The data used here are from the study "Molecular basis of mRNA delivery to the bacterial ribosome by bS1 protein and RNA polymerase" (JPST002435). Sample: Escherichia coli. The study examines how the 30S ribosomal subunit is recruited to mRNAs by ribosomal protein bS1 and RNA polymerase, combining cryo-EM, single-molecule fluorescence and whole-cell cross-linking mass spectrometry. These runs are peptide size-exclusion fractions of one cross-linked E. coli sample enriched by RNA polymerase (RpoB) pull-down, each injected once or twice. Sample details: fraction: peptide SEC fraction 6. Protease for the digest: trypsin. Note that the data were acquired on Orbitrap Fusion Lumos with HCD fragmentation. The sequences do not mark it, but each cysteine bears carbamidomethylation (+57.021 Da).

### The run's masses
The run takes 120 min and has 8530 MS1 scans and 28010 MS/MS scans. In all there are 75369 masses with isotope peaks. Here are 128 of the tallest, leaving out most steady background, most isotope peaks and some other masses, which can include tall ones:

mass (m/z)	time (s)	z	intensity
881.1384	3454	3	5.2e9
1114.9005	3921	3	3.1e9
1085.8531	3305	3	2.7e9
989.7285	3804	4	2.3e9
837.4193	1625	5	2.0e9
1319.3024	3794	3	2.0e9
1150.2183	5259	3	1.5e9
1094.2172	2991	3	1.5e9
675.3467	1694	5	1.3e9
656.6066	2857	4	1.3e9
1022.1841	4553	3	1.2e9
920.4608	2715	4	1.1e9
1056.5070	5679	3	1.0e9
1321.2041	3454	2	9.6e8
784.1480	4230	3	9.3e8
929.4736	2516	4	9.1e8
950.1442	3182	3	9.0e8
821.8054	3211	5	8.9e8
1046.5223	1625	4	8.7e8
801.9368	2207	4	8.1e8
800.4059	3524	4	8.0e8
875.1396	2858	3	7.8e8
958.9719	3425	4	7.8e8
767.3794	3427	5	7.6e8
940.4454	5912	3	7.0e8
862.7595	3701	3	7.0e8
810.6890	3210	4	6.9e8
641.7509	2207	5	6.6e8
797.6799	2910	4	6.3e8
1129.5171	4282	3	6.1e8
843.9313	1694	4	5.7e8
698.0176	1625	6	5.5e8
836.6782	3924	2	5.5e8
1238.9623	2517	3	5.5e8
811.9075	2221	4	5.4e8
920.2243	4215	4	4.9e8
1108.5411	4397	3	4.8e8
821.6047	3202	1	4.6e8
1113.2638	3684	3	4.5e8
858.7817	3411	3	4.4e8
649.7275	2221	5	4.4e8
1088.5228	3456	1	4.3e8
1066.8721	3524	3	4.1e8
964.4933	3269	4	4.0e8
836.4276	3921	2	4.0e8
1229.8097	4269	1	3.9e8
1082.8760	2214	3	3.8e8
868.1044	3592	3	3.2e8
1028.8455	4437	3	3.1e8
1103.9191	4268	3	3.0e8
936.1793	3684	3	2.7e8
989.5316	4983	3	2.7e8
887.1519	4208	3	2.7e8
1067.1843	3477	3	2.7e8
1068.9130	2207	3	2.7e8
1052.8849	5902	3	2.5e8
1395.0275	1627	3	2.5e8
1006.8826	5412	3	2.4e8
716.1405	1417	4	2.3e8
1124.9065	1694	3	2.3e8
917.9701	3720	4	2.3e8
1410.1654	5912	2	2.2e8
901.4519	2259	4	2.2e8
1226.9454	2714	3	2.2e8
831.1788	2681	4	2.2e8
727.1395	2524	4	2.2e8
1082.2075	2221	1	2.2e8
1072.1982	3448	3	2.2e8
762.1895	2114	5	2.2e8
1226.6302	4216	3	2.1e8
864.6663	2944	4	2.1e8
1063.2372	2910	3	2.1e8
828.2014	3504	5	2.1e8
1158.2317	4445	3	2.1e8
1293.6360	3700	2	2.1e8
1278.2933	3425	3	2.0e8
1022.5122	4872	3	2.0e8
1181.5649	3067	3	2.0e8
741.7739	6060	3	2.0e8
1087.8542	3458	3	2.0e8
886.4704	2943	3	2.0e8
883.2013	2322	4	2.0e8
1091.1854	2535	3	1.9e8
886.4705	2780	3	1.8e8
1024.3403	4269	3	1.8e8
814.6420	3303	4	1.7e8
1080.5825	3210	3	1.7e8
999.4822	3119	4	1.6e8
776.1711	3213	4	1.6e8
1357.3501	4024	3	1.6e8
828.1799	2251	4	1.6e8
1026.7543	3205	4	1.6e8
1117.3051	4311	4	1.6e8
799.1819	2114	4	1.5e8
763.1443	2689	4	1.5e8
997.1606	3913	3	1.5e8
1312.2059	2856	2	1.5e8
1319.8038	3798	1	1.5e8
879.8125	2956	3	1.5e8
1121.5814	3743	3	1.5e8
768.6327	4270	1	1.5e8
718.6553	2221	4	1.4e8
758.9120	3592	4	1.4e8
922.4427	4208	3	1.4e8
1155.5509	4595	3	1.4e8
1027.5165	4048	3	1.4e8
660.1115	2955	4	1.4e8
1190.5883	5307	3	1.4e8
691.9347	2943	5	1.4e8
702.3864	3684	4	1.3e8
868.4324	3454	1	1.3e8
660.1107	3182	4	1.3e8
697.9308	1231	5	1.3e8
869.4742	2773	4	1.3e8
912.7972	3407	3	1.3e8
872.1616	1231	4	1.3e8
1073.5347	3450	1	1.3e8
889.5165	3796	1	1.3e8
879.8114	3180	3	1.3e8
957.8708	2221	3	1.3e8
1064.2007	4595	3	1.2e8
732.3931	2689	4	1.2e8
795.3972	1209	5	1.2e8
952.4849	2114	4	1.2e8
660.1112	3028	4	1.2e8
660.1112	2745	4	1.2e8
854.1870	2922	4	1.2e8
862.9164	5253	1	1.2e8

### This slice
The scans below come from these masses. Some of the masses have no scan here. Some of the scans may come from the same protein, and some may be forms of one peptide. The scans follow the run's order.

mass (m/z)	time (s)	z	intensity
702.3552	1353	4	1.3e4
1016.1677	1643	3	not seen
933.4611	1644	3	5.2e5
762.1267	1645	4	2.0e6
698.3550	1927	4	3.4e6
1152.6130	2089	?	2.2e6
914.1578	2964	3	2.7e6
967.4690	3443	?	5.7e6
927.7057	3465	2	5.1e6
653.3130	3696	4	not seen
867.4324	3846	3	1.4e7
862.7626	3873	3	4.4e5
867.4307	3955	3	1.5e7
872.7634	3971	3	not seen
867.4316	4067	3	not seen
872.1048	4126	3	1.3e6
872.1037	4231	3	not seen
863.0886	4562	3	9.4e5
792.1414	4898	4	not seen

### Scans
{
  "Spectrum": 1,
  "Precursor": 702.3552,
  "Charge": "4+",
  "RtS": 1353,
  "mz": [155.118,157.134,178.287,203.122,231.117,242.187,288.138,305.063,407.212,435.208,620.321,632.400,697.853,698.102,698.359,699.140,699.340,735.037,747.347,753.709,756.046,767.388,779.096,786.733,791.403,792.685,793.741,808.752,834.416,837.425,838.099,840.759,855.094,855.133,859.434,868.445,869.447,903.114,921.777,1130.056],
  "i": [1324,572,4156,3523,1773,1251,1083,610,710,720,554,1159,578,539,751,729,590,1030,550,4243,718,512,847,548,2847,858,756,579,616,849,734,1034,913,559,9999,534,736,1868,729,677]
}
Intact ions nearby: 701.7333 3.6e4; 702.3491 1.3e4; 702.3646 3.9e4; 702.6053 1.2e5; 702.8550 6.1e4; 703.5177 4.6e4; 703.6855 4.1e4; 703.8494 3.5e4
Candidate peptides:
1) VMGFIGGTSDRPAPISDKE(+14.02)VDAIM(+15.99)NR - 15%
2) VMGFIGGTSDR(+14.02)PAPISDKEVDAIM(+15.99)NR - 5%
3) VMGFIGGTSDRPAPISD(+14.02)KEVDAIM(+15.99)NR - 5%
4) VMGFIGGTSD(+14.02)RPAPISDKEVDAIM(+15.99)NR - 5%
These differ only in where the modification sits.
Protein: Transcription termination/antitermination protein NusG (nusG, P0AFG1), if the peptide is right
Peak identities (best match): 859.434 [y(24) 3+] | 753.709 [y(21) 3+] | 203.122 [a(2)] | 791.403 [y(22) 3+] | 903.114 [y(25) 3+] | 231.117 [b(2)] | 288.138 [b(3)] | 698.359 [prec-NH3 4+ isotope] | 435.208 [b(4)] | 407.212 [a(4)] | 1130.056 [y(21) 2+] | 834.416 [y(7)] | 697.853 [prec-H2O 4+] | 620.321 [y(5)] | 698.102 [prec-NH3 4+]

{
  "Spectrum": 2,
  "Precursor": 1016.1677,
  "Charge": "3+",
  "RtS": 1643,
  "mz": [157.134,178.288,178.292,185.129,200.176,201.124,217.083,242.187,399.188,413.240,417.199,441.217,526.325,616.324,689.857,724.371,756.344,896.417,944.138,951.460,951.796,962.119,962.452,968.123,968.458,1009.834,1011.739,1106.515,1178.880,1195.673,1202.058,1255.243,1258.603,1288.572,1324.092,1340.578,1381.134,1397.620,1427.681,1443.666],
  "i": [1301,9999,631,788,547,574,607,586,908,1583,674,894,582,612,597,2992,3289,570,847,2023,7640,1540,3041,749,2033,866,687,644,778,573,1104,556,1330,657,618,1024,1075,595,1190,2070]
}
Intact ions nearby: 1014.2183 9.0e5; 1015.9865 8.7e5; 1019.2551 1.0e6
Candidate peptides:
1) TDLSLLNELQQHCDFPMVNHAVHQAK with an M+1 precursor - 60%
Protein: Glycogen phosphorylase (glgP, P0AC86), if the peptide is right
Peak identities: 1258.603 [y(21) 2+] | 1202.058 [y(20) 2+] | 399.188 [b(4)-H2O] | 1009.834 [prec-H2O 3+] | 417.199 [b(4)] | 616.324 [y(11) 2+] | 217.083 [b(2)] | 689.857 [y(12) 2+] | 201.124 [y(2)-NH3]

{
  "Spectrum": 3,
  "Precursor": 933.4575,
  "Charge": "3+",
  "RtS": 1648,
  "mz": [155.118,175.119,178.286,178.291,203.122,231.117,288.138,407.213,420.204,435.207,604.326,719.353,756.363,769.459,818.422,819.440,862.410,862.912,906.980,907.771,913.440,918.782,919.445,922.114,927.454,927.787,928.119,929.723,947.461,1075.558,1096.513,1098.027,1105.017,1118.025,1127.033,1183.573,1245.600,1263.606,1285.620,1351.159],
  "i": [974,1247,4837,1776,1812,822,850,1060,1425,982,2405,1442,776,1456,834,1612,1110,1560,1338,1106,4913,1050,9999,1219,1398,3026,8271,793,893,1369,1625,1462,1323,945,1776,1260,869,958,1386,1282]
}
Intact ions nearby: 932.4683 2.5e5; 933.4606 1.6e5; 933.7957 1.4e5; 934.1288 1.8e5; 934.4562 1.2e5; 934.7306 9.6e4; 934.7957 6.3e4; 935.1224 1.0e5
Candidate peptides:
1) VMGFIGGTSDRPAPISDKEVDAIMNR with a sodium ion in place of a proton (+21.982 Da); the site is not settled - 40%
Protein: Transcription termination/antitermination protein NusG (nusG, P0AFG1), if the peptide is right
Peak identities: 928.119 [prec-NH3 3+ isotope] | 927.787 [prec-NH3 3+] | 604.326 [y(5)] | 203.122 [a(2)] | 862.912 [b(17) 2+ isotope] | 1098.027 [b(21) 2+] | 719.353 [y(6)] | 420.204 [y(3)] | 927.454 [prec-H2O 3+] | 1075.558 [y(9)] | 175.119 [y(1)] | 862.410 [b(17) 2+] | 407.213 [a(4)] | 435.207 [b(4)] | 947.461 [y(8)] | 288.138 [b(3)] | 818.422 [y(7)] | 231.117 [b(2)]

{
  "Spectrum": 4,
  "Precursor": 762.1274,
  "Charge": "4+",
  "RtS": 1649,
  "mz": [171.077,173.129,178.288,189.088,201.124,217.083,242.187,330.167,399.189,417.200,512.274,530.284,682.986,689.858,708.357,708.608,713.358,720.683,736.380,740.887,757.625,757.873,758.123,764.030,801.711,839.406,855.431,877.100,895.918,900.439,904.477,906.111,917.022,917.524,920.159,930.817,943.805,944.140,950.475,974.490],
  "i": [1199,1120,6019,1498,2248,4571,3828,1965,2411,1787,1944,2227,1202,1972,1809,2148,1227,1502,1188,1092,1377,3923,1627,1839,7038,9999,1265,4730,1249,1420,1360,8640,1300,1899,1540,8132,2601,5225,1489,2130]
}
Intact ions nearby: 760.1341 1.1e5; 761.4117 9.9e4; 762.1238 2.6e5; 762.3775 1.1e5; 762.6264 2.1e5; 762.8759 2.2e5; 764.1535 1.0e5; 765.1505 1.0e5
Candidate peptides:
1) TDLSLLNELQQHCDFPMVNHAVHQAK - 90%
Protein: Glycogen phosphorylase (glgP, P0AC86)
Peak identities: 839.406 [y(21) 3+] | 906.111 [y(23) 3+] | 801.711 [y(20) 3+] | 944.140 [y(24) 3+ isotope] | 877.100 [y(22) 3+] | 217.083 [b(2)] | 757.873 [prec-NH3 4+] | 943.805 [y(24) 3+] | 399.189 [b(4)-H2O] | 201.124 [y(2)-NH3] | 530.284 [b(5)] | 689.858 [y(12) 2+] | 330.167 [b(3)] | 512.274 [b(5)-H2O] | 417.200 [b(4)] | 758.123 [prec-NH3 4+ isotope] | 720.683 [y(18) 3+] | 189.088 [a(2)] | 757.625 [prec-H2O 4+] | 904.477 [y(8)] | 895.918 [y(15) 2+] | 682.986 [y(17) 3+]

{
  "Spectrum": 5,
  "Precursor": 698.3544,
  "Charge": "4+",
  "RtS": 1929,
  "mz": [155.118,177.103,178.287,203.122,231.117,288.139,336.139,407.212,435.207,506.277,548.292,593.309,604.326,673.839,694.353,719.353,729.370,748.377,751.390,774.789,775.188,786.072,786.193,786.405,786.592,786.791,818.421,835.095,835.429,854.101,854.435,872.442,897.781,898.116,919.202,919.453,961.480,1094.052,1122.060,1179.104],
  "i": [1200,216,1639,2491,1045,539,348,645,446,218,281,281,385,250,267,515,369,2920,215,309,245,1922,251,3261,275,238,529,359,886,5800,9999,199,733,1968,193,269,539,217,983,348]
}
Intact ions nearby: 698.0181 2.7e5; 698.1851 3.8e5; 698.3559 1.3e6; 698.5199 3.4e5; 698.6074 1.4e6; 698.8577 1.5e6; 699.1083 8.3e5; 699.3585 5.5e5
Candidate peptides:
1) VMGFIGGTSDRPAPISDKE(+14.02)VDAIMNR - 40%
Protein: Transcription termination/antitermination protein NusG (nusG, P0AFG1), if the peptide is right
Peak identities: 854.435 [y(24) 3+ isotope] | 854.101 [y(24) 3+] | 786.405 [y(22) 3+ isotope] | 748.377 [y(21) 3+] | 203.122 [a(2)] | 898.116 [y(25) 3+ isotope] | 786.072 [y(22) 3+] | 231.117 [b(2)] | 1122.060 [y(21) 2+] | 835.429 [y(15) 2+] | 897.781 [y(25) 3+] | 407.212 [a(4)] | 288.139 [b(3)] | 961.480 [y(8)] | 818.421 [y(7)] | 719.353 [y(6)] | 435.207 [b(4)] | 604.326 [y(5)] | 729.370 [y(20) 3+] | 835.095 [y(23) 3+] | 336.139 [internal MGF] | 548.292 [b(5)] | 694.353 [y(12)-NH3 2+] | 1094.052 [b(21) 2+] | 751.390 [y(13) 2+]

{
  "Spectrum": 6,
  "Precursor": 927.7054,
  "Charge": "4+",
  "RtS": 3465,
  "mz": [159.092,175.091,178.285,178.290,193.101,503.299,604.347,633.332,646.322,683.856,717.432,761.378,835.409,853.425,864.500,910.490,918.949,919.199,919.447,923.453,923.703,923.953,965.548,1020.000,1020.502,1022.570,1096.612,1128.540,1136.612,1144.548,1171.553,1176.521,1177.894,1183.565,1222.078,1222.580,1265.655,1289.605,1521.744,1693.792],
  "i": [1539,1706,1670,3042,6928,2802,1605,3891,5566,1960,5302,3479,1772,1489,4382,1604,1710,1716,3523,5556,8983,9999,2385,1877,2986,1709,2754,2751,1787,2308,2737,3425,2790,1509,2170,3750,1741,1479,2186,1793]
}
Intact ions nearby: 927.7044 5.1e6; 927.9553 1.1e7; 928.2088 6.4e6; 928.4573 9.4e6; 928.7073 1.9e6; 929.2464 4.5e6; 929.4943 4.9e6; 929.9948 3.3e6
Candidate peptides: unidentified

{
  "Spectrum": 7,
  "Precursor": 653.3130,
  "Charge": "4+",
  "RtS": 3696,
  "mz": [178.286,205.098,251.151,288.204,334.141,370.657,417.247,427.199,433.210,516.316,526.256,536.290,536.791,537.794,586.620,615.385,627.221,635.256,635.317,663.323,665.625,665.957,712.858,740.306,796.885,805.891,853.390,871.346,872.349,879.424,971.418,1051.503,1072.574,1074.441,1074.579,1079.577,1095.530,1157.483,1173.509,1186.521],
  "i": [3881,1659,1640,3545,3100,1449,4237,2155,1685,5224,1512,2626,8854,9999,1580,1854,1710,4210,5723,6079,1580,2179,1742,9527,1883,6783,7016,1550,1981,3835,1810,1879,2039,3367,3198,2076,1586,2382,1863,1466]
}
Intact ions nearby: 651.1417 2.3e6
Candidate peptides:
1) LHNMEDLFGEVMVPTEEVVEIR plus an aluminium ion in place of three protons (+23.958 Da), site not determined - 90%
Protein: Transcription termination/antitermination protein NusG (nusG, P0AFG1)
Peak identities: 740.306 [b(6)] | 853.390 [b(7)] | 805.891 [y(14) 2+] | 663.323 [y(11) 2+] | 516.316 [y(4)] | 417.247 [y(3)] | 879.424 [y(15) 2+] | 288.204 [y(2)] | 334.141 [internal FGE] | 427.199 [b(7) 2+] | 796.885 [y(14)-H2O 2+] | 615.385 [y(5)] | 712.858 [y(12) 2+] | 433.210 [internal DLFG] | 205.098 [internal FG] | 251.151 [b(2)] | 1095.530 [y(9)] | 1186.521 [b(10)] | 370.657 [b(6) 2+]

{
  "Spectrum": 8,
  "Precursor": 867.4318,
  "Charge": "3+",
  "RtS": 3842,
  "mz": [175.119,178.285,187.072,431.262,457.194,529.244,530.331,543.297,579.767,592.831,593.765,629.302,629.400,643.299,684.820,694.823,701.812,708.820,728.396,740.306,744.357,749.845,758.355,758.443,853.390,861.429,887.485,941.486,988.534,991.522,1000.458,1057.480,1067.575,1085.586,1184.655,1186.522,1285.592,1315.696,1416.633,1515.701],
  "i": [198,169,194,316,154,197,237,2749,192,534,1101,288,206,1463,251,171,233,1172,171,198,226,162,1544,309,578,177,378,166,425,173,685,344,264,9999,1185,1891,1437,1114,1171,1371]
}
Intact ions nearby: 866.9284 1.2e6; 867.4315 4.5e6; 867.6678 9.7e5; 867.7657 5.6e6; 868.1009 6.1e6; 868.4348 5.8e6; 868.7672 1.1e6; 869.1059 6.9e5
Relative to scan 7, this peptide measures about 9.95 Da lighter. The peaks in common include that scan's b(6), b(7) and b(10). Moved by the same mass: that scan's y(9) to 1085.586.
Candidate peptides:
1) LHNMEDLFGEVMVPTEEVVE(+14.02)IR - 85%
Protein: Transcription termination/antitermination protein NusG (nusG, P0AFG1)
Peak identities: 1085.586 [y(9)] | 543.297 [y(9) 2+] | 1186.522 [b(10)] | 758.355 [b(13) 2+] | 643.299 [b(11) 2+] | 1285.592 [b(11)] | 1515.701 [b(13)] | 1184.655 [y(10)] | 708.820 [b(12) 2+] | 1416.633 [b(12)] | 1315.696 [y(11)] | 593.765 [b(10) 2+] | 1000.458 [b(8)] | 853.390 [b(7)] | 592.831 [y(10) 2+] | 988.534 [y(8)] | 887.485 [y(7)] | 1057.480 [b(9)] | 431.262 [y(3)] | 758.443 [y(6)] | 1067.575 [y(9)-H2O] | 530.331 [y(4)] | 629.400 [y(5)] | 740.306 [b(6)] | 175.119 [y(1)] | 529.244 [b(9) 2+] | 187.072 [internal GE] | 861.429 [prec-H2O 3+] | 749.845 [b(13)-NH3 2+] | 457.194 [internal PTEE]

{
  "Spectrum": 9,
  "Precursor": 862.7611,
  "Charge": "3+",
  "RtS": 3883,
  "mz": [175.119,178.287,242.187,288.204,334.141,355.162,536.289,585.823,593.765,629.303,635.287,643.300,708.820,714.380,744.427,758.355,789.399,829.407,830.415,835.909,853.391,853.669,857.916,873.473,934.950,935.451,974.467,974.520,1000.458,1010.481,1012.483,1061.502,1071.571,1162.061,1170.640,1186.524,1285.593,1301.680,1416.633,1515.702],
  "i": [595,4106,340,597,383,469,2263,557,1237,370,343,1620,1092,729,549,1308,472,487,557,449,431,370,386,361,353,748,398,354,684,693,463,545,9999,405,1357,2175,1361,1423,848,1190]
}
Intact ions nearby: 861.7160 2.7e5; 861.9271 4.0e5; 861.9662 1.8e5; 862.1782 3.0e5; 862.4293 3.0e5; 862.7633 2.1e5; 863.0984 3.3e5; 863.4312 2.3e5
Compared with scan 8, this peptide measures about 14.01 Da lighter. The peaks in common include that scan's b(10) 2+, b(11), b(11) 2+, b(12), b(12) 2+, b(13), b(13) 2+ and y(1). Shifted by that mass, divided by the ion's charge: scan 8's y(6) to 744.427, y(7) to 873.473, y(8) to 974.520, y(9) to 1071.571, y(9) 2+ to 536.289.
Candidate peptides:
1) LHNMEDLFGEVMVPTEEVVEIR - 99%
Protein: Transcription termination/antitermination protein NusG (nusG, P0AFG1)
Peak identities: 1071.571 [y(9)] | 536.289 [y(9) 2+] | 1186.524 [b(10)] | 643.300 [b(11) 2+] | 1301.680 [y(11)] | 1285.593 [b(11)] | 1170.640 [y(10)] | 758.355 [b(13) 2+] | 593.765 [b(10) 2+] | 1515.702 [b(13)] | 708.820 [b(12) 2+] | 1416.633 [b(12)] | 1000.458 [b(8)] | 288.204 [y(2)] | 175.119 [y(1)] | 585.823 [y(10) 2+] | 744.427 [y(6)] | 853.391 [b(7)] | 334.141 [internal FGE] | 873.473 [y(7)] | 974.520 [y(8)]

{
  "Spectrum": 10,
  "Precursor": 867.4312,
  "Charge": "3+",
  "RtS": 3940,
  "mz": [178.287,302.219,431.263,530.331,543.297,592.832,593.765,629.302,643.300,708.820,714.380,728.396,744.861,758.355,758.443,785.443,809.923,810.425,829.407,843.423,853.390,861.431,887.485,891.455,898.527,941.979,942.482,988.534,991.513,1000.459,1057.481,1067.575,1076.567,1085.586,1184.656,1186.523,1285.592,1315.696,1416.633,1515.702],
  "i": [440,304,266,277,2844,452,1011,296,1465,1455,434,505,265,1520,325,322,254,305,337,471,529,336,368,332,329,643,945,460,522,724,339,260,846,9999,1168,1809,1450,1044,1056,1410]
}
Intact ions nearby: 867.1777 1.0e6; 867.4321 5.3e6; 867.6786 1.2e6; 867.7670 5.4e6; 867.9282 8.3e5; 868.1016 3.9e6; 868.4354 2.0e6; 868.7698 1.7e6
Candidate peptides:
1) LHNMEDLFGEVMVPTEEVVE(+14.02)IR - 45%
2) LHNMEDLFGEVMVPTEEVVEIR(+14.02) - 40%
These differ only in where the modification sits.
Protein: Transcription termination/antitermination protein NusG (nusG, P0AFG1)
Peak identities (best match): 1085.586 [y(9)] | 543.297 [y(9) 2+] | 1186.523 [b(10)] | 758.355 [b(13) 2+] | 643.300 [b(11) 2+] | 708.820 [b(12) 2+] | 1285.592 [b(11)] | 1515.702 [b(13)] | 1184.656 [y(10)] | 1416.633 [b(12)] | 1315.696 [y(11)] | 593.765 [b(10) 2+] | 1000.459 [b(8)] | 853.390 [b(7)] | 988.534 [y(8)] | 592.832 [y(10) 2+] | 887.485 [y(7)] | 1057.481 [b(9)] | 861.431 [prec-H2O 3+] | 758.443 [y(6)] | 530.331 [y(4)] | 431.263 [y(3)] | 1067.575 [y(9)-H2O]

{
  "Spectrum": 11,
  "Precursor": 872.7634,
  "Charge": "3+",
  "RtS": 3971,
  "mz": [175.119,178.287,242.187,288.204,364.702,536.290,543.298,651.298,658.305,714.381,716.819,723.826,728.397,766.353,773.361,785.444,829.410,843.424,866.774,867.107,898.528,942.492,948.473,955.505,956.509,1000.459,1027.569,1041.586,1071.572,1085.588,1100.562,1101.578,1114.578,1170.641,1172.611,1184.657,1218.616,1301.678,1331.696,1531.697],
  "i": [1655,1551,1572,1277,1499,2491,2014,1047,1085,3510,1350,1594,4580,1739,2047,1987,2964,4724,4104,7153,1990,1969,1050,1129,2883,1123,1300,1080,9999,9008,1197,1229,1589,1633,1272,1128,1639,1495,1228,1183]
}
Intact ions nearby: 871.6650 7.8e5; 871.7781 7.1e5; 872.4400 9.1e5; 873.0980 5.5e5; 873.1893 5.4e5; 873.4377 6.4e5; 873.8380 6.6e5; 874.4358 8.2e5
Candidate peptides: not identified

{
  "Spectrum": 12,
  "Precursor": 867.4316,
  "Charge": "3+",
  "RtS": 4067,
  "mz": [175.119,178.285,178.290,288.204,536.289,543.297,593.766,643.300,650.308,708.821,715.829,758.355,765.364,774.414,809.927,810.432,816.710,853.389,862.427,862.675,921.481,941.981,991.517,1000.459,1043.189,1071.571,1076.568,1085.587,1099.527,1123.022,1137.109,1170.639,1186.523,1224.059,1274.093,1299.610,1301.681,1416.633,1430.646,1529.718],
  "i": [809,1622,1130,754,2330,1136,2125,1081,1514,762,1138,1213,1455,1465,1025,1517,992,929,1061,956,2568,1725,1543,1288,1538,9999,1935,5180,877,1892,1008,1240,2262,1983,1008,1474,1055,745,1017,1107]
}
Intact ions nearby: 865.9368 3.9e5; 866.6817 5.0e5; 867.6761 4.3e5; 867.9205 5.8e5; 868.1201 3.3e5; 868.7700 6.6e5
Candidate peptides: unidentified

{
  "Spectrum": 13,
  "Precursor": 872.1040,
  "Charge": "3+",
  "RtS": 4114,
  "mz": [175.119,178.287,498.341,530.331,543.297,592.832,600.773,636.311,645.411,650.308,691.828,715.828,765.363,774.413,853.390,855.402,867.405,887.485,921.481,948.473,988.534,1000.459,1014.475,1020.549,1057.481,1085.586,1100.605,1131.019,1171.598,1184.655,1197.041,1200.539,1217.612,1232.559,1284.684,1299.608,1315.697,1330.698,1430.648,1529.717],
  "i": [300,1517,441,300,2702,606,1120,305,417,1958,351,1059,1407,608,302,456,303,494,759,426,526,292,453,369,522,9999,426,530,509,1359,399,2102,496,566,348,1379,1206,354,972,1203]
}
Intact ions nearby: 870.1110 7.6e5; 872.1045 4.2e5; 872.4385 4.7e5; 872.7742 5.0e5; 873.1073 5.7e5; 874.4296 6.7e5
Compared with scan 8, the neutral mass is about 14.02 Da heavier. The peaks in common include scan 8's y(4), y(7), y(8), y(9), y(9) 2+, y(10), y(10) 2+ and y(11). Moved by the same mass, divided by the ion's charge: that scan's b(10) to 1200.539, b(10) 2+ to 600.773, b(11) to 1299.608, b(11) 2+ to 650.308, b(12) to 1430.648.
Candidate peptides:
1) LHNMEDLFGE(+14.02)VMVPTEEVVE(+14.02)IR - 70%
2) LHNME(+14.02)DLFGEVMVPTEEVVE(+14.02)IR - 5%
These differ only in where the modification sits.
Protein: Transcription termination/antitermination protein NusG (nusG, P0AFG1), if the peptide is right
Peak identities (best match): 1085.586 [y(9)] | 543.297 [y(9) 2+] | 1200.539 [b(10)] | 650.308 [b(11) 2+] | 765.363 [b(13) 2+] | 1299.608 [b(11)] | 1184.655 [y(10)] | 1315.697 [y(11)] | 1529.717 [b(13)] | 600.773 [b(10) 2+] | 715.828 [b(12) 2+] | 1430.648 [b(12)] | 592.832 [y(10) 2+] | 988.534 [y(8)] | 1057.481 [b(9)] | 887.485 [y(7)] | 855.402 [b(15)-H2O 2+] | 853.390 [b(7)] | 530.331 [y(4)] | 175.119 [y(1)] | 1000.459 [b(8)]

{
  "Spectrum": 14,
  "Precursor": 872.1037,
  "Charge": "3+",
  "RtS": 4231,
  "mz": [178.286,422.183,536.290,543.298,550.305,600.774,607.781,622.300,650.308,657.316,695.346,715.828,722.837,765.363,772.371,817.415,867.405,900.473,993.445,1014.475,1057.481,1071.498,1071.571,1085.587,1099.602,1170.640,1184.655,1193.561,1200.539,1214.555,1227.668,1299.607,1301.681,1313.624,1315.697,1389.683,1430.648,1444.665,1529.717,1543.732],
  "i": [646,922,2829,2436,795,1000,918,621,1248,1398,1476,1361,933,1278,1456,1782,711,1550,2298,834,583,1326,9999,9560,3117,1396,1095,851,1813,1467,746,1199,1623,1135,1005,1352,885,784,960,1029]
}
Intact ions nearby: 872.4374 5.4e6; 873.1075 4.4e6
Candidate peptides:
1) LHNME(+14.02)DLFGE(+14.02)VMVPTEEVVEIR - 10%
2) LHNME(+14.02)DLFGEVMVPTEEVVE(+14.02)IR - 5%
3) LHNME(+14.02)DLFGEVMVPTE(+14.02)EVVEIR - 5%
4) LHNME(+14.02)DLFGEVMVPTEE(+14.02)VVEIR - 5%
These differ only in where the modification sits.
Protein: Transcription termination/antitermination protein NusG (nusG, P0AFG1), if the peptide is right
Peak identities (best match): 1071.571 [y(9)] | 536.290 [y(9) 2+] | 1301.681 [y(11)] | 1214.555 [b(10)] | 772.371 [b(13) 2+] | 657.316 [b(11) 2+] | 1170.640 [y(10)] | 1071.498 [b(9)] | 1313.624 [b(11)] | 1543.732 [b(13)] | 722.837 [b(12) 2+] | 607.781 [b(10) 2+] | 1014.475 [b(8)] | 1444.665 [b(12)] | 867.405 [b(7)]

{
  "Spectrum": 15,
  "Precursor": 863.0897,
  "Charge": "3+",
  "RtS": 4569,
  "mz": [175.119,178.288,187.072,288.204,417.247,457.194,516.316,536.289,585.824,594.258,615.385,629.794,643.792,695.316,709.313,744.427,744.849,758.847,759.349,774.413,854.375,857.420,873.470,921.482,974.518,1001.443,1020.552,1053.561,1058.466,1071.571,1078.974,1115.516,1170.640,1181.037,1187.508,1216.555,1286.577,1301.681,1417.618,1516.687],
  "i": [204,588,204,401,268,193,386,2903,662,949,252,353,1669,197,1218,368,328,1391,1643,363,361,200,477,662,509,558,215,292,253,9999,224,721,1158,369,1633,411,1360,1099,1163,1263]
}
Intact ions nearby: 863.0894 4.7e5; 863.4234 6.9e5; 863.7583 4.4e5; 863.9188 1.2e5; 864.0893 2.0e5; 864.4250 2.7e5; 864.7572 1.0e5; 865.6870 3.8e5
Against scan 9, this peptide measures about 0.99 Da heavier. The peaks in common include scan 9's y(6), y(7), y(8), y(9), y(9) 2+, y(10), y(10) 2+ and y(11). Moved by the same mass, divided by the ion's charge: scan 9's b(7) to 854.375, b(8) to 1001.443, b(10) to 1187.508, b(10) 2+ to 594.258, b(11) to 1286.577.
Candidate peptides:
1) LHN(+0.98)MEDLFGEVMVPTEEVVEIR - 85%
Protein: Transcription termination/antitermination protein NusG (nusG, P0AFG1)
Peak identities: 1071.571 [y(9)] | 536.289 [y(9) 2+] | 643.792 [b(11) 2+] | 759.349 [b(13) 2+ isotope] | 1187.508 [b(10)] | 758.847 [b(13) 2+] | 1286.577 [b(11)] | 1516.687 [b(13)] | 709.313 [b(12) 2+] | 1417.618 [b(12)] | 1170.640 [y(10)] | 1301.681 [y(11)] | 594.258 [b(10) 2+] | 585.824 [y(10) 2+] | 1001.443 [b(8)] | 974.518 [y(8)] | 873.470 [y(7)] | 288.204 [y(2)] | 516.316 [y(4)] | 744.427 [y(6)] | 854.375 [b(7)] | 1053.561 [y(9)-H2O] | 417.247 [y(3)] | 1058.466 [b(9)] | 615.385 [y(5)] | 187.072 [internal GE] | 175.119 [y(1)] | 857.420 [prec-NH3 3+] | 457.194 [internal PTEE]

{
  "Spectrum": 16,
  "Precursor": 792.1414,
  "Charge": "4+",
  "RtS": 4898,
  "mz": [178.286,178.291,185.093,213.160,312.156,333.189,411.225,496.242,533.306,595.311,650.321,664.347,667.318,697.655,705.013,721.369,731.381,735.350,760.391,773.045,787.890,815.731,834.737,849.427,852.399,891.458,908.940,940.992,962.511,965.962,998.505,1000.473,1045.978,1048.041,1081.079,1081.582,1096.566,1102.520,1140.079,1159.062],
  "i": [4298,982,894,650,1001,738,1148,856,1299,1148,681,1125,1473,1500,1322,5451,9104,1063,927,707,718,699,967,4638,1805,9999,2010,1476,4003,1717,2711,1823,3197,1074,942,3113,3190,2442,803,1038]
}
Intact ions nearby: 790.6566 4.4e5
Candidate peptides:
1) GEIPPHCDVTHLAEFLNCIIQGMSISAR - 90%
Protein: HTH-type transcriptional repressor ComR (comR, P75952)
Peak identities: 721.369 [y(7)] | 849.427 [y(8)] | 962.511 [y(9)] | 1045.978 [b(18) 2+] | 1102.520 [b(19) 2+] | 908.940 [b(16) 2+] | 852.399 [b(15) 2+] | 965.962 [b(17) 2+] | 697.655 [b(18) 3+] | 533.306 [y(5)] | 664.347 [y(6)] | 735.350 [b(19) 3+] | 1159.062 [b(20) 2+] | 834.737 [b(22) 3+] | 333.189 [y(3)] | 787.890 [prec-NH3 4+] | 773.045 [b(20) 3+] | 815.731 [b(21) 3+]

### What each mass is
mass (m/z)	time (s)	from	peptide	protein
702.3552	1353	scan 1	VMGFIGGTSDRPAPISDKE(+14.02)VDAIM(+15.99)NR (only a guess)	nusG, if the peptide is right
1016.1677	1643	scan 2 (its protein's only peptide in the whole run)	TDLSLLNELQQHCDFPMVNHAVHQAK with an M+1 precursor (uncertain)	glgP, if the peptide is right (rests on one peptide)
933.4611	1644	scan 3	VMGFIGGTSDRPAPISDKEVDAIMNR with a sodium ion in place of a proton (+21.982 Da) (unlocalised) (only a guess)	nusG, if the peptide is right
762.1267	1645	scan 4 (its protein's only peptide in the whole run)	TDLSLLNELQQHCDFPMVNHAVHQAK	glgP (rests on one peptide)
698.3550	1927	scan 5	VMGFIGGTSDRPAPISDKE(+14.02)VDAIMNR (only a guess)	nusG, if the peptide is right
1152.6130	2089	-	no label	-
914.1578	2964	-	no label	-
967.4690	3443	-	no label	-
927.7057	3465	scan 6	no label	-
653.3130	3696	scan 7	LHNMEDLFGEVMVPTEEVVEIR with an aluminium ion in place of three protons (+23.958 Da) (unlocalised)	nusG
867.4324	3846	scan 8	LHNMEDLFGEVMVPTEEVVE(+14.02)IR	nusG
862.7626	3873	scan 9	LHNMEDLFGEVMVPTEEVVEIR	nusG
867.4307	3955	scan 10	LHNMEDLFGEVMVPTEEVVE(+14.02)IR (site uncertain)	nusG
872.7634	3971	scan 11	no label	-
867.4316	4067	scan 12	no label	-
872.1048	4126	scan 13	LHNMEDLFGE(+14.02)VMVPTEEVVE(+14.02)IR (uncertain)	nusG, if the peptide is right
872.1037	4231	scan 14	LHNME(+14.02)DLFGE(+14.02)VMVPTEEVVEIR (only a guess)	nusG, if the peptide is right
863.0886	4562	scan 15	LHN(+0.98)MEDLFGEVMVPTEEVVEIR	nusG
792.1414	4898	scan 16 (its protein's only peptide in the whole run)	GEIPPHCDVTHLAEFLNCIIQGMSISAR	comR (rests on one peptide)